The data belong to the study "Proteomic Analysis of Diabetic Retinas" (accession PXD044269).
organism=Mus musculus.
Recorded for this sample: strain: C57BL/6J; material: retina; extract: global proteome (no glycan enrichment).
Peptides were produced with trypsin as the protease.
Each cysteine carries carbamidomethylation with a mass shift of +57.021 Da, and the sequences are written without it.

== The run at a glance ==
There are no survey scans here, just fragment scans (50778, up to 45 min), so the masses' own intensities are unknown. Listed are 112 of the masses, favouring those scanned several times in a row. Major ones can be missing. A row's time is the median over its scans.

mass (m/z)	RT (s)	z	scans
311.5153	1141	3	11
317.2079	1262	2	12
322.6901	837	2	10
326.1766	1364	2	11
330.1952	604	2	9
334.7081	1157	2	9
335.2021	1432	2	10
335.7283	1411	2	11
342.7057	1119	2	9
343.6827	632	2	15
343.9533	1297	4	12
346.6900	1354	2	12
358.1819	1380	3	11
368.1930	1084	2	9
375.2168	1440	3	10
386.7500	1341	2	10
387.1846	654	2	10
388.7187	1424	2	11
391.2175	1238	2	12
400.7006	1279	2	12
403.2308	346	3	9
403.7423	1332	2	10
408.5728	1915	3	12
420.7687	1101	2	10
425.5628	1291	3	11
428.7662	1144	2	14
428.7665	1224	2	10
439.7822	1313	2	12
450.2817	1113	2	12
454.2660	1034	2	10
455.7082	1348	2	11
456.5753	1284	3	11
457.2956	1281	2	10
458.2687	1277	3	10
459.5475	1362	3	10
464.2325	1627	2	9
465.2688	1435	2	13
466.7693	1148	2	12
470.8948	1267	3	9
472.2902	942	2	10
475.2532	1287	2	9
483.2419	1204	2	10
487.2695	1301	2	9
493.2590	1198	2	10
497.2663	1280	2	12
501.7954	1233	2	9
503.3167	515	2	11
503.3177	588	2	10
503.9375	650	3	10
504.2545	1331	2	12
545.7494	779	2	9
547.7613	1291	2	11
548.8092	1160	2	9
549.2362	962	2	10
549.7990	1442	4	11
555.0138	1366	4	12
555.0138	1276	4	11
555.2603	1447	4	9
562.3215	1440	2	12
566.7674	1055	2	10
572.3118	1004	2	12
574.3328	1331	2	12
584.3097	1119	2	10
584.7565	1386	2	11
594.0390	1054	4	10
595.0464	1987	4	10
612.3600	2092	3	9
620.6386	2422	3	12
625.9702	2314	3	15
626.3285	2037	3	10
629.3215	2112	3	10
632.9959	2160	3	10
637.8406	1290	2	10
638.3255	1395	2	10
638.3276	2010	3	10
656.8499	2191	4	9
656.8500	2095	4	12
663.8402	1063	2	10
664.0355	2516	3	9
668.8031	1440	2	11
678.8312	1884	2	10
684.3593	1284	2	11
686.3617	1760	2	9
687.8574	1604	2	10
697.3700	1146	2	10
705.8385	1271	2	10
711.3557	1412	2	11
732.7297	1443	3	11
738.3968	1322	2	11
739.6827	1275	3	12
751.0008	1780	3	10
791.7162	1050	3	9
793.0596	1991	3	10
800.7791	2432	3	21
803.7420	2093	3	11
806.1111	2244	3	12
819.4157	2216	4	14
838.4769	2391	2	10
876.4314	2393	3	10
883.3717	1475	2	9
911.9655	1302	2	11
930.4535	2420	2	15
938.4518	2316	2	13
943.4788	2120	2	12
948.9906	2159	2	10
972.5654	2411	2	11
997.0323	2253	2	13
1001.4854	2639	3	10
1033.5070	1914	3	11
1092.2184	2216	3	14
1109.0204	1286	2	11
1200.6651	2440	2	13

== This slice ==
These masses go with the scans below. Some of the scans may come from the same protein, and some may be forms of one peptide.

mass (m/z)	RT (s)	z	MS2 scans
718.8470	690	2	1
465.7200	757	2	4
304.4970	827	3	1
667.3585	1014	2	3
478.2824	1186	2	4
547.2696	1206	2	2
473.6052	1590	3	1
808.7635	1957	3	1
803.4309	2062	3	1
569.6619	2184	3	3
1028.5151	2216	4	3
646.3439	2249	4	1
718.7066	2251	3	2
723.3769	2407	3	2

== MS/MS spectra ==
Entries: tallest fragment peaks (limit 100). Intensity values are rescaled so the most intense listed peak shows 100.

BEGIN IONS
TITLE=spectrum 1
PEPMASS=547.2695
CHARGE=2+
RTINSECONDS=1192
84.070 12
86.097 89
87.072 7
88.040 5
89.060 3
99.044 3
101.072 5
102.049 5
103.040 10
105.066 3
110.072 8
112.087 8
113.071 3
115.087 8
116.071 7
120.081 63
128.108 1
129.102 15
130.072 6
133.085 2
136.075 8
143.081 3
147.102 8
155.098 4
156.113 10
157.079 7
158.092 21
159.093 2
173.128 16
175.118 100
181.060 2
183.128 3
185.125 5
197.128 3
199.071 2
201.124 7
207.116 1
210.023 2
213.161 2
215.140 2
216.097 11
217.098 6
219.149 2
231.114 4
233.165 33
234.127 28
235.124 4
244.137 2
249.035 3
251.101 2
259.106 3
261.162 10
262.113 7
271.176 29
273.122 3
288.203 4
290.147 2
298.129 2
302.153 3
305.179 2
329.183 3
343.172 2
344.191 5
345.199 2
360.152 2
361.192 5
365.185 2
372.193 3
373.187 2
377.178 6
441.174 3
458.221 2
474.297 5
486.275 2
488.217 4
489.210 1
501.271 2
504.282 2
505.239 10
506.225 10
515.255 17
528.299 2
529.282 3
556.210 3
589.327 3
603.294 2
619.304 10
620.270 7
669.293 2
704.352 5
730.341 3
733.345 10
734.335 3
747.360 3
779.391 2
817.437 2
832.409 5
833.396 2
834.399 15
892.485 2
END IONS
Ranking:
1. NFVLDNTDR (0.60)
What each peak is: immonium L/I at 86.097, immonium D at 88.040, immonium R-NH3 at 112.087, immonium F at 120.081, y1-NH3 at 158.092, y1-NH3 iso1 at 159.093, y1 at 175.118, int. VL at 213.161, int. NT at 216.097, a2 at 234.127, y2-NH3 at 273.122, y2 at 290.147, b3-H2O at 343.172, b3 at 361.192, y3-H2O at 373.187, y4-NH3 at 488.217, y4 at 505.239, y5 at 620.270, y6 at 733.345, y7 at 832.409
Probable co-eluting peptide: FLSQIESDR (2+, m/z 547.78): b2 at 261.162, y3 at 377.178, y4 at 506.225, y5 at 619.304, y7 at 834.399

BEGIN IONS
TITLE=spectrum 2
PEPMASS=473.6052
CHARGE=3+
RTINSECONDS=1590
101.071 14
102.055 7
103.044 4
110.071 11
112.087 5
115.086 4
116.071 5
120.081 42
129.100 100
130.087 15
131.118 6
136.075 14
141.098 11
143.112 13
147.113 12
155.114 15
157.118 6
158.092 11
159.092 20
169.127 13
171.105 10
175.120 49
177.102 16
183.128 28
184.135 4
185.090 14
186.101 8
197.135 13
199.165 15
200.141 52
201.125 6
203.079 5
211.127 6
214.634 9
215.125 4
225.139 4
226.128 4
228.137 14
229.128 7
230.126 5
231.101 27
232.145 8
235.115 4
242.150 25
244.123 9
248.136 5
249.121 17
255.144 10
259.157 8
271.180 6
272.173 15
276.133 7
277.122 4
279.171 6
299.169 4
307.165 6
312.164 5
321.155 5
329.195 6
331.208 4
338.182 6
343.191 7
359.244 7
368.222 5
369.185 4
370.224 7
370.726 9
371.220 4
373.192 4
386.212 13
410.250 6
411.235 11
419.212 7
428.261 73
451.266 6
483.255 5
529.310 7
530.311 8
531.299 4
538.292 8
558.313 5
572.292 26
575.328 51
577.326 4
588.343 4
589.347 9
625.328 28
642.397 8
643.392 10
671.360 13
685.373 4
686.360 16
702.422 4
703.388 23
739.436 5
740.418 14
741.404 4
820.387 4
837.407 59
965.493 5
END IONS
Ranking:
1. NLILKPDSSLYR (0.99)
What each peak is: immonium R-NH3 at 112.087, immonium Y at 136.075, y1-NH3 at 158.092, y1 at 175.120, a2 at 200.141, b2 at 228.137, y2-NH3 at 321.155, y2 at 338.182, y7^2 at 419.212, y3 at 451.266, y8^2 at 483.255, y4 at 538.292, y5 at 625.328, y7-NH3 at 820.387, y7 at 837.407, y8 at 965.493

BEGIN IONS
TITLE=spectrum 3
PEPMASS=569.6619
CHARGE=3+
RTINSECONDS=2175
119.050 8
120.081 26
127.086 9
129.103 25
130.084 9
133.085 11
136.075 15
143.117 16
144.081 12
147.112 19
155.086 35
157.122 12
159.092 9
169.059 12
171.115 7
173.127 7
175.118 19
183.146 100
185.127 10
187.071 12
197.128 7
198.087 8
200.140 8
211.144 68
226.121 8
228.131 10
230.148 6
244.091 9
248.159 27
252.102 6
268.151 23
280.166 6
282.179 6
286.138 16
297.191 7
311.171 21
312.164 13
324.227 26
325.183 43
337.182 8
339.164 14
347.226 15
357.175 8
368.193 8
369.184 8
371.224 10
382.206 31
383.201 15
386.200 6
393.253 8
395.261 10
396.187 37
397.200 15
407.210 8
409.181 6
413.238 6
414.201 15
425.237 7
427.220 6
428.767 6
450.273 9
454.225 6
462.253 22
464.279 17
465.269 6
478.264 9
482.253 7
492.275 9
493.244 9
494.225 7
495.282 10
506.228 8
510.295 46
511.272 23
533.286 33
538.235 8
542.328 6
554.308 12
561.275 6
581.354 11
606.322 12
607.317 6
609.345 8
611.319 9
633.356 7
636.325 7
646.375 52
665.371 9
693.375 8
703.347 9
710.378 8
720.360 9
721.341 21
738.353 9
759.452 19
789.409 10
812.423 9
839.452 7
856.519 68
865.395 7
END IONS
Ranking:
1. EGGLGPLNIPLLADVTK (0.99)
What each peak is: y1-H2O at 129.103, y1-NH3 at 130.084, y1 at 147.112, b2-H2O at 169.059, b2 at 187.071, int. GGL at 228.131, y2-H2O at 230.148, b3 at 244.091, y2 at 248.159, int. ADV at 286.138, int. IPL at 324.227, int. PLN at 325.183, b4-H2O at 339.164, y3 at 347.226, b4 at 357.175, y7-H2O^2 at 371.224, int. GPLN at 382.206, a5 at 386.200, int. PLLA at 395.261, b5-H2O at 396.187, int. LLAD at 413.238, b5 at 414.201, y4 at 462.253, b6-H2O at 493.244, y5 at 533.286, y10^2 at 542.328, b7-H2O at 606.322, y6 at 646.375, b8-H2O at 720.360, b8-NH3 at 721.341, y7 at 759.452, y8 at 856.519

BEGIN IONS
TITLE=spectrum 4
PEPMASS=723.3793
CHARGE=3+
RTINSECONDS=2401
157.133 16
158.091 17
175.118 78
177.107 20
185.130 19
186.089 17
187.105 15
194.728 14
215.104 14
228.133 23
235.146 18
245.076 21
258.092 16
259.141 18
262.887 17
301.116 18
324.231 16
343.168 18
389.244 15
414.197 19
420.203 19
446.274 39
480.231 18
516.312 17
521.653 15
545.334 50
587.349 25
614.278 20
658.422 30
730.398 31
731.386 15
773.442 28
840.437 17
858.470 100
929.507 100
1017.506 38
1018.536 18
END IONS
Ranking:
1. ALINADELANDVAGAE(me)ALLDR (0.40)
What each peak is: a2 at 157.133, y1-NH3 at 158.091, y1 at 175.118, b2 at 185.130, int. DV-CO at 187.105, int. DV at 215.104, int. IN at 228.133, int. DE at 245.076, int. INAD at 414.197, y4 at 516.312, y5 at 587.349, y6 at 730.398, b8 at 840.437, y8 at 858.470, y9 at 929.507

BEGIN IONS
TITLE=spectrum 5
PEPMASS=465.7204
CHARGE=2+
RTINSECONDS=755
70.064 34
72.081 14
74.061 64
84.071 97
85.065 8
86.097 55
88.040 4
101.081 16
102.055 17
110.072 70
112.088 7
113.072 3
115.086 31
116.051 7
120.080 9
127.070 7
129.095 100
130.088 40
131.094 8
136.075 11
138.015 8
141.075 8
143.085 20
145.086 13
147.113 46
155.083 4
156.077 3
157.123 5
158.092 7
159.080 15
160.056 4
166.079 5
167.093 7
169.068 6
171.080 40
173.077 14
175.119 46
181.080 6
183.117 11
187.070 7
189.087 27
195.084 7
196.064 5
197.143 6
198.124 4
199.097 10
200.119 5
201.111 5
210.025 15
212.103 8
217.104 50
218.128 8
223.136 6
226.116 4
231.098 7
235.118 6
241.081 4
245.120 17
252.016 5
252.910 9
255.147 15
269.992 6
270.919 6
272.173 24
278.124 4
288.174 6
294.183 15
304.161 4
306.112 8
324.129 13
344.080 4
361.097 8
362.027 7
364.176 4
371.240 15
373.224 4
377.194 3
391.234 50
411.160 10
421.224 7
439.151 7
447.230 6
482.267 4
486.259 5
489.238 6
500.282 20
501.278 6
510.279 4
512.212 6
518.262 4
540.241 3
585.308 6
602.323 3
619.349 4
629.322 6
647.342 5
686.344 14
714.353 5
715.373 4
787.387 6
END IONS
Ranking:
1. TDEGHPFK (0.98)
What each peak is: immonium P at 70.064, a1 at 74.061, immonium D at 88.040, immonium E at 102.055, immonium H at 110.072, immonium F at 120.080, y1-NH3 at 130.088, y1 at 147.113, a2 at 189.087, y2 at 294.183, int. EGH at 324.129, y3-H2O at 373.224, y3 at 391.234, y4-H2O at 510.279, y5 at 585.308, y6 at 714.353

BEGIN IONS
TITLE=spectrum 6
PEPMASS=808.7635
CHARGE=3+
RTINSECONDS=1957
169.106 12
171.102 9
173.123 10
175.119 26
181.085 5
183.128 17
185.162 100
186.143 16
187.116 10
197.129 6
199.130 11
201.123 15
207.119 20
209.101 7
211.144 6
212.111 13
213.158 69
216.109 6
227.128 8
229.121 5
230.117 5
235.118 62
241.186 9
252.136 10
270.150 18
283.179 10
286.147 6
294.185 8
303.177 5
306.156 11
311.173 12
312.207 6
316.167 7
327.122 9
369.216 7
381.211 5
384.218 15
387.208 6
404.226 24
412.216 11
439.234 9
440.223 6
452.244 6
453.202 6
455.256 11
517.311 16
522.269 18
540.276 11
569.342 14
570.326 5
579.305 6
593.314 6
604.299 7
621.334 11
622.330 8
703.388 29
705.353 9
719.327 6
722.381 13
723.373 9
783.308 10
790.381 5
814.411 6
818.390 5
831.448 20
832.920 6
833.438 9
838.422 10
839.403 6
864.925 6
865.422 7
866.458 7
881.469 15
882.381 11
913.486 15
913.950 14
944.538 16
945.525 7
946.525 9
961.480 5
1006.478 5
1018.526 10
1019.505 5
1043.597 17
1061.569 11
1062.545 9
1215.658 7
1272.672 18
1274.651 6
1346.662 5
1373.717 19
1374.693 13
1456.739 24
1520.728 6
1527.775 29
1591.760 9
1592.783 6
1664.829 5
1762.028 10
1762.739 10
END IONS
Ranking:
1. VLVTSVPHAM(ox)TGGDVLQWITQR (0.99)
What each peak is: y1 at 175.119, a2 at 185.162, b2 at 213.158, y2-NH3 at 286.147, y2 at 303.177, int. PHA at 306.156, y3 at 404.226, y4 at 517.311, y5 at 703.388, y6-NH3 at 814.411, y6 at 831.448, y15^2 at 864.925, y15^2 iso1 at 865.422, y7 at 944.538, y8 at 1043.597, b20^2 at 1061.569, y10 at 1215.658, y11 at 1272.672, y12 at 1373.717, y13 at 1520.728

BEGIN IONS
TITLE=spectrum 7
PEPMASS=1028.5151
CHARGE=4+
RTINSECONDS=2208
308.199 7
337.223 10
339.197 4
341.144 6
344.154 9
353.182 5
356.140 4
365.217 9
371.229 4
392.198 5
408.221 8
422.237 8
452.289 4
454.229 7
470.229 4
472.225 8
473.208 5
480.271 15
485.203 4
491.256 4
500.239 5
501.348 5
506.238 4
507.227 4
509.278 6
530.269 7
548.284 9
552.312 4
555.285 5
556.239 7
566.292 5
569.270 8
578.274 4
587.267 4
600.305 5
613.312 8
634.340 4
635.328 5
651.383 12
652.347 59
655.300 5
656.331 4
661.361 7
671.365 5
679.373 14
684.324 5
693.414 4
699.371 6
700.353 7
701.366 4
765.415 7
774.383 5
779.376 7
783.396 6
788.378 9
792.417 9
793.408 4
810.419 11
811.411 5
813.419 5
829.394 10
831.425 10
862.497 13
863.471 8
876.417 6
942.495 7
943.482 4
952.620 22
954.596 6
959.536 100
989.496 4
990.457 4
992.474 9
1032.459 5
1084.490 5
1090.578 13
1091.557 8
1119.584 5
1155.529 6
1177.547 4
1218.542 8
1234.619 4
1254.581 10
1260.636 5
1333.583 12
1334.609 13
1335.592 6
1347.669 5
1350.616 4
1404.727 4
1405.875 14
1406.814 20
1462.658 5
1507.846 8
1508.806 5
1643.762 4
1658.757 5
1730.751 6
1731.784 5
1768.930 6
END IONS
Ranking:
1. SQQQKPEEEAVSSSQSPTATEIPGPLGSGLMPPLPFFNK (0.90)
What each peak is: b3 at 344.154, int. IPGP at 365.217, int. PFF at 392.198, y3 at 408.221, int. PGPLG at 422.237, y8^2 at 480.271, int. PFFN at 506.238, int. PPLPF at 552.312, y4 at 555.285, b10-H2O^2 at 569.270, b10^2 at 578.274, b5 at 600.305, y5-NH3 at 635.328, y5 at 652.347, y6 at 765.415, y7 at 862.497, y8-NH3 at 942.495, y8 at 959.536, b9 at 1084.490, y9 at 1090.578, b10 at 1155.529, b11 at 1254.581, y13 at 1404.727, b15 at 1643.762, b16 at 1730.751, y17 at 1768.930

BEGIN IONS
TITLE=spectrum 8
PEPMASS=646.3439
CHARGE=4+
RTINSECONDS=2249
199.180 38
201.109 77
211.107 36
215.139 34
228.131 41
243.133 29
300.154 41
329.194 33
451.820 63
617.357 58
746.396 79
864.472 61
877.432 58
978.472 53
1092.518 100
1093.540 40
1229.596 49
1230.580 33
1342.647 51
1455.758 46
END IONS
Ranking:
1. VQAELDETKIILHNTMESLLER (0.90)
What each peak is: b2-NH3 at 211.107, b2 at 228.131, int. EL at 243.133, y5 at 617.357, y6 at 746.396, y7 at 877.432, y8 at 978.472, y9 at 1092.518, y10 at 1229.596, y11 at 1342.647, y12 at 1455.758

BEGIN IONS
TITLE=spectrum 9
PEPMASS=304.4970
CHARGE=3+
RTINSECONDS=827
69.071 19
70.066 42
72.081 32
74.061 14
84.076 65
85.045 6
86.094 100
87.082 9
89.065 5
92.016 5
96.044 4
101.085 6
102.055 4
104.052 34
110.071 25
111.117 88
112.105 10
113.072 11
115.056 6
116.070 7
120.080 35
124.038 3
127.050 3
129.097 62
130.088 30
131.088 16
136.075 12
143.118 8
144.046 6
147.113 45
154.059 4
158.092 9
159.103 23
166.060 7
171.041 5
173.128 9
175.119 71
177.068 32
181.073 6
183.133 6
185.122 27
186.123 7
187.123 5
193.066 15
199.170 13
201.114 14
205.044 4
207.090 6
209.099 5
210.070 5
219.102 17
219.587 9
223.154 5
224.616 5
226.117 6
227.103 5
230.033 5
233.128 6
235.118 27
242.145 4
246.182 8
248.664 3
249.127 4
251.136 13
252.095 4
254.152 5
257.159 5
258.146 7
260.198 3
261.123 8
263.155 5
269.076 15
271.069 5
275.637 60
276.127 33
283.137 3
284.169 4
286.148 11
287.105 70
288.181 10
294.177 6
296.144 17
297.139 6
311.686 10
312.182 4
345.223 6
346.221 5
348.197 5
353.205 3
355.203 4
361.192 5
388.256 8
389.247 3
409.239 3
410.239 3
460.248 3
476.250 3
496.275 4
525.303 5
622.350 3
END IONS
Ranking: unassigned

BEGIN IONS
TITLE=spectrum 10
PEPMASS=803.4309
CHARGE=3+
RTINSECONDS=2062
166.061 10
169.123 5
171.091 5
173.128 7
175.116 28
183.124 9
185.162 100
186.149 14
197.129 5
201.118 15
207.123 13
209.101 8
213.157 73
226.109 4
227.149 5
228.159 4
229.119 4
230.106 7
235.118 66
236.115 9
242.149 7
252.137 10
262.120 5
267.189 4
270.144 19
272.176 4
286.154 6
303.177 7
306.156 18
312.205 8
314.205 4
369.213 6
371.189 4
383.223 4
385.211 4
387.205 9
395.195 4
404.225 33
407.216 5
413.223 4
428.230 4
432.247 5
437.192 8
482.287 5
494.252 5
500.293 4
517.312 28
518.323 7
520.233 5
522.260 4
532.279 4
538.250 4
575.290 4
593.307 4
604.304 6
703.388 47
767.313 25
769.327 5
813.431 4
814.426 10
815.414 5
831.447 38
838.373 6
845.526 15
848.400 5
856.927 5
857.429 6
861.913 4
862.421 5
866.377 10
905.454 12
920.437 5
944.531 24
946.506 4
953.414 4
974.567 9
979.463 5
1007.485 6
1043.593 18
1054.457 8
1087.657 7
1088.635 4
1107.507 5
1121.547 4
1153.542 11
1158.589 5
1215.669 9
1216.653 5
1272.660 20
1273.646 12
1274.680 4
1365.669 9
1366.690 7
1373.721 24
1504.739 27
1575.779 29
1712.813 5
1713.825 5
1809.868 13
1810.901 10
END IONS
Relative to scan 6, this peptide measures about 16.00 Da lighter. Recurring here: scan 6's y4, y5, y6, y7, y8, y10, y11 and y12. Shifted by that mass, divided by the ion's charge: scan 6's y13 to 1504.739, y15^2 to 856.927.
Ranking:
1. VLVTSVPHAMTGGDVLQWITQR (0.99)
What each peak is: y1 at 175.116, a2 at 185.162, int. VP at 197.129, int. PH-CO at 207.123, int. HA at 209.101, b2 at 213.157, int. PH at 235.118, int. LQ at 242.149, y2-NH3 at 286.154, y2 at 303.177, int. PHA at 306.156, int. LVT at 314.205, y3-NH3 at 387.205, y3 at 404.225, y6-H2O^2 at 407.216, int. LQW at 428.230, int. PHAM at 437.192, y4 at 517.312, y5 at 703.388, y6-H2O at 813.431, y6-NH3 at 814.426, y6 at 831.447, y15^2 at 856.927, y15^2 iso1 at 857.429, y16^2 at 905.454, y7 at 944.531, b18^2 at 946.506, y8 at 1043.593, y10 at 1215.669, y11 at 1272.660, b14 at 1365.669, y12 at 1373.721, y13 at 1504.739, y14 at 1575.779

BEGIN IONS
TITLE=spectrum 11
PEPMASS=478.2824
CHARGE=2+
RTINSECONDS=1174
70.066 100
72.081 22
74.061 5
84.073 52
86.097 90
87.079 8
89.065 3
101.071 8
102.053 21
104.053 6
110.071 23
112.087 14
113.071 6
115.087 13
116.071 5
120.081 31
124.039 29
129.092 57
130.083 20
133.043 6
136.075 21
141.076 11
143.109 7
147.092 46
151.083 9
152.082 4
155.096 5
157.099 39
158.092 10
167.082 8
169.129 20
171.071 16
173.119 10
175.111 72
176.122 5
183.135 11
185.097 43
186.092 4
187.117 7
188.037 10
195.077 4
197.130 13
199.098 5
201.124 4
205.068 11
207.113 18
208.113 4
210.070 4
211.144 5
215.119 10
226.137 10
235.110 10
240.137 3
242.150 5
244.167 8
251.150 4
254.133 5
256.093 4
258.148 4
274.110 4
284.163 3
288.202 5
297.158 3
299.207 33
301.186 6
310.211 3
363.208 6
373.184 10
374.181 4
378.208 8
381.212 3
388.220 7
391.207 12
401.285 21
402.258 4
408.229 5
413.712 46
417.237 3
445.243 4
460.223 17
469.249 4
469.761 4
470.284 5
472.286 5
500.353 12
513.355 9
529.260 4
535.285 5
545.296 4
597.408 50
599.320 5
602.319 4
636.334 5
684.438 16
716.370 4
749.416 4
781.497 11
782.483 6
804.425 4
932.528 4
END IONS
Ranking:
1. SSPSPVILR (0.99)
What each peak is: immonium P at 70.066, immonium V at 72.081, immonium L/I at 86.097, immonium R-NH3 at 112.087, y1-NH3 at 158.092, y2 at 288.202, y5^2 at 299.207, int. PVI at 310.211, int. PSPV at 381.212, y3 at 401.285, y4 at 500.353, y5 at 597.408, y6 at 684.438, y7 at 781.497

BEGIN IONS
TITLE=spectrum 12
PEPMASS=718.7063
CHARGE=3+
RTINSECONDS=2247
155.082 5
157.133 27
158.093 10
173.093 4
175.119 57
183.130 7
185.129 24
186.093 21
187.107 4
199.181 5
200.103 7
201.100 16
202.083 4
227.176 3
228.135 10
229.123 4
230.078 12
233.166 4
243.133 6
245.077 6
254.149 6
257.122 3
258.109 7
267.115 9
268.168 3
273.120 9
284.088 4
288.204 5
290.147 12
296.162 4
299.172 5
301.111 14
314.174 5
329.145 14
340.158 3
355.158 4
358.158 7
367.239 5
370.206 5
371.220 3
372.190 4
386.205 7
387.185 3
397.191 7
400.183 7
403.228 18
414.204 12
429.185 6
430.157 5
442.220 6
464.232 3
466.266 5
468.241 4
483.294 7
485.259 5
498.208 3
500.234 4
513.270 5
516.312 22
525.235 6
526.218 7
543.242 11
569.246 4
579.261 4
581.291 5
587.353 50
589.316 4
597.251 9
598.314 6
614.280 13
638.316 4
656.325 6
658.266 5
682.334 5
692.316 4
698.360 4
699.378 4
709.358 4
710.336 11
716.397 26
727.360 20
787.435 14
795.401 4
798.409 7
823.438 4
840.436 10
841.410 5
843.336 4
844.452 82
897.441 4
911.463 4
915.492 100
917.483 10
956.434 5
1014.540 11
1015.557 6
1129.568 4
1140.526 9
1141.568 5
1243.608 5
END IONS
Ranking:
1. ALINADELANDVAGAEALLDR (0.99)
What each peak is: a2 at 157.133, y1-NH3 at 158.093, y1 at 175.119, b2 at 185.129, int. LI-CO at 199.181, int. AGA at 200.103, int. ND-CO at 202.083, int. LI at 227.176, int. IN at 228.135, int. ND at 230.078, int. EL at 243.133, int. DE at 245.077, int. GAE at 258.109, y2-NH3 at 273.120, y2 at 290.147, int. INA at 299.172, int. NDV at 329.145, int. DEL at 358.158, y3-NH3 at 386.205, int. ANDV at 400.183, y3 at 403.228, int. NADE at 430.157, b5-NH3 at 466.266, b5 at 483.294, y4 at 516.312, b6-NH3 at 581.291, y5 at 587.353, b6 at 598.314, y6-NH3 at 699.378, b7-H2O at 709.358, b7-NH3 at 710.336, y6 at 716.397, b7 at 727.360, y7 at 787.435, b8 at 840.436, y8 at 844.452, y9 at 915.492, y10 at 1014.540, y11 at 1129.568, y12 at 1243.608

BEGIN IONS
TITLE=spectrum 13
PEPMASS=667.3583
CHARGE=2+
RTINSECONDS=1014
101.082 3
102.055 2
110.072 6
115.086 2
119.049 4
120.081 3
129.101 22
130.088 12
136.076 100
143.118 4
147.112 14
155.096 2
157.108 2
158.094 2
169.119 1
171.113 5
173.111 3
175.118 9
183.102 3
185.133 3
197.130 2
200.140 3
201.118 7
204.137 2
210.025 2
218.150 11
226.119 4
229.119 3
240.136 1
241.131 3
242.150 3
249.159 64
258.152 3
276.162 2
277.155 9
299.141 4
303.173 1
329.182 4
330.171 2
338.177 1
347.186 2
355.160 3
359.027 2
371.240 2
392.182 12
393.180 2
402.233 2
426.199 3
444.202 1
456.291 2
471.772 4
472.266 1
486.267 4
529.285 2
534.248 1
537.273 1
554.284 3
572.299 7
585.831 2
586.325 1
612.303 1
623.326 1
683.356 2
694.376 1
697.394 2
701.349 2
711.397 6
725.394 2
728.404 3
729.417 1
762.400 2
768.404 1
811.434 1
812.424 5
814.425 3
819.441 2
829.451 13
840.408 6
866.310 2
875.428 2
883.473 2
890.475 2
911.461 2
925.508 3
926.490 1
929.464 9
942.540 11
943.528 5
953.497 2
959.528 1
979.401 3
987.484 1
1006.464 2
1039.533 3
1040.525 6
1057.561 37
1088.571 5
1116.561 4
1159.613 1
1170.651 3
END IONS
Ranking:
1. YIDITRPQEAK (0.99)
What each peak is: immonium E at 102.055, y1-H2O at 129.101, y1-NH3 at 130.088, immonium Y at 136.076, y1 at 147.112, y2-H2O at 200.140, y2 at 218.150, int. PQ at 226.119, int. ID at 229.119, a2 at 249.159, b2 at 277.155, y3-H2O at 329.182, y3-NH3 at 330.171, int. PQE at 355.160, int. ITR at 371.240, b3 at 392.182, int. PQEA at 426.199, y8^2 at 471.772, int. DITR at 486.267, y9^2 at 529.285, y5-H2O at 554.284, y5 at 572.299, y10^2 at 585.831, y6 at 728.404, y7-H2O at 811.434, y7-NH3 at 812.424, y7 at 829.451, y8-NH3 at 925.508, y8 at 942.540, y9-NH3 at 1040.525, y9 at 1057.561, a9 at 1088.571, b9 at 1116.561, y10 at 1170.651

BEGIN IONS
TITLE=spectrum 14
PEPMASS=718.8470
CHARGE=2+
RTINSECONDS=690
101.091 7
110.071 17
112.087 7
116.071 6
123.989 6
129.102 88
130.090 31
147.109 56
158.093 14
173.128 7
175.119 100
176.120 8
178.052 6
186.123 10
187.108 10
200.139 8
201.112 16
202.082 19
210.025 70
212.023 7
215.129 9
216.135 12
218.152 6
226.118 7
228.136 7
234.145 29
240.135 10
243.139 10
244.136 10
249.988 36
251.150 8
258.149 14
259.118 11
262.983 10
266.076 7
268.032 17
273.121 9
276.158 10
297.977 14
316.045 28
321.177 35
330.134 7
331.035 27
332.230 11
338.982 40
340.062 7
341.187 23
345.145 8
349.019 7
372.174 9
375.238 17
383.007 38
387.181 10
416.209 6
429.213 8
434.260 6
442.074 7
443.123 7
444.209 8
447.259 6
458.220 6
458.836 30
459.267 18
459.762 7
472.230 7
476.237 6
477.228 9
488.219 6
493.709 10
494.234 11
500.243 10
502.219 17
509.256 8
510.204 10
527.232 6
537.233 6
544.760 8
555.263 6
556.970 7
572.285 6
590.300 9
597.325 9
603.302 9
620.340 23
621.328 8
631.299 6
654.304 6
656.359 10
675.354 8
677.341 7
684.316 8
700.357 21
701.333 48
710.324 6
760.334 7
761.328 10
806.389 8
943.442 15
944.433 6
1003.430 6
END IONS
Ranking:
1. KNNHHEENISSK (0.90)
What each peak is: immonium H at 110.071, y1-H2O at 129.102, y2-H2O at 216.135, b2-NH3 at 226.118, y2 at 234.145, y3 at 321.177, y4 at 434.260, y8^2 at 472.230, b4-H2O at 476.237, b4-NH3 at 477.228, b8-NH3^2 at 493.709, b8^2 at 502.219, b5 at 631.299, y6 at 677.341, p-NH3^2 at 710.324, b6 at 760.334, y7 at 806.389, y8 at 943.442, b8 at 1003.430

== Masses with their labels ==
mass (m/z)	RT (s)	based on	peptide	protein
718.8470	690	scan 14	KNNHHEENISSK	Sptan1
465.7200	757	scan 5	TDEGHPFK	Rtn1
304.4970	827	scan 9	unlabelled	-
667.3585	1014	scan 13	YIDITRPQEAK	Rtn1
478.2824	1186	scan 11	SSPSPVILR	Rgs9
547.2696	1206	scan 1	NFVLDNTDR (uncertain)	Cmtr1, if the peptide is right
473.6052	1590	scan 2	NLILKPDSSLYR	Rgs9
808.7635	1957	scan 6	VLVTSVPHAM(ox)TGGDVLQWITQR	Rgs9
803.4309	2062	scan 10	VLVTSVPHAMTGGDVLQWITQR	Rgs9
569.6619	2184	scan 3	EGGLGPLNIPLLADVTK	Prdx2
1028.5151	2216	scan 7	SQQQKPEEEAVSSSQSPTATEIPGPLGSGLMPPLPFFNK	Rtn1
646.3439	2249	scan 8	VQAELDETKIILHNTMESLLER	Ykt6
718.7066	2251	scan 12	ALINADELANDVAGAEALLDR	Sptan1
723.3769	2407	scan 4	ALINADELANDVAGAE(me)ALLDR (only a guess)	Sptan1, if the peptide is right

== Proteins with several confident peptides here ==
- Scans 2, 6, 10 and 11: 3 peptides of Regulator of G-protein signaling 9 (Rgs9, O54828). These scans cover residues 41-62, 91-102 and 439-447 of its 675 residues.
- Scans 5, 7 and 13: 3 peptides of Reticulon-1 (Rtn1, Q8K0T0). These scans cover residues 196-206, 552-590 and 655-662 of its 780 residues.
- Scans 12 and 14: 2 peptides of Spectrin alpha chain, non-erythrocytic 1 (Sptan1, P16546). These scans cover residues 382-402 and 1939-1950 of its 2472 residues. Scan 4 may belong here too.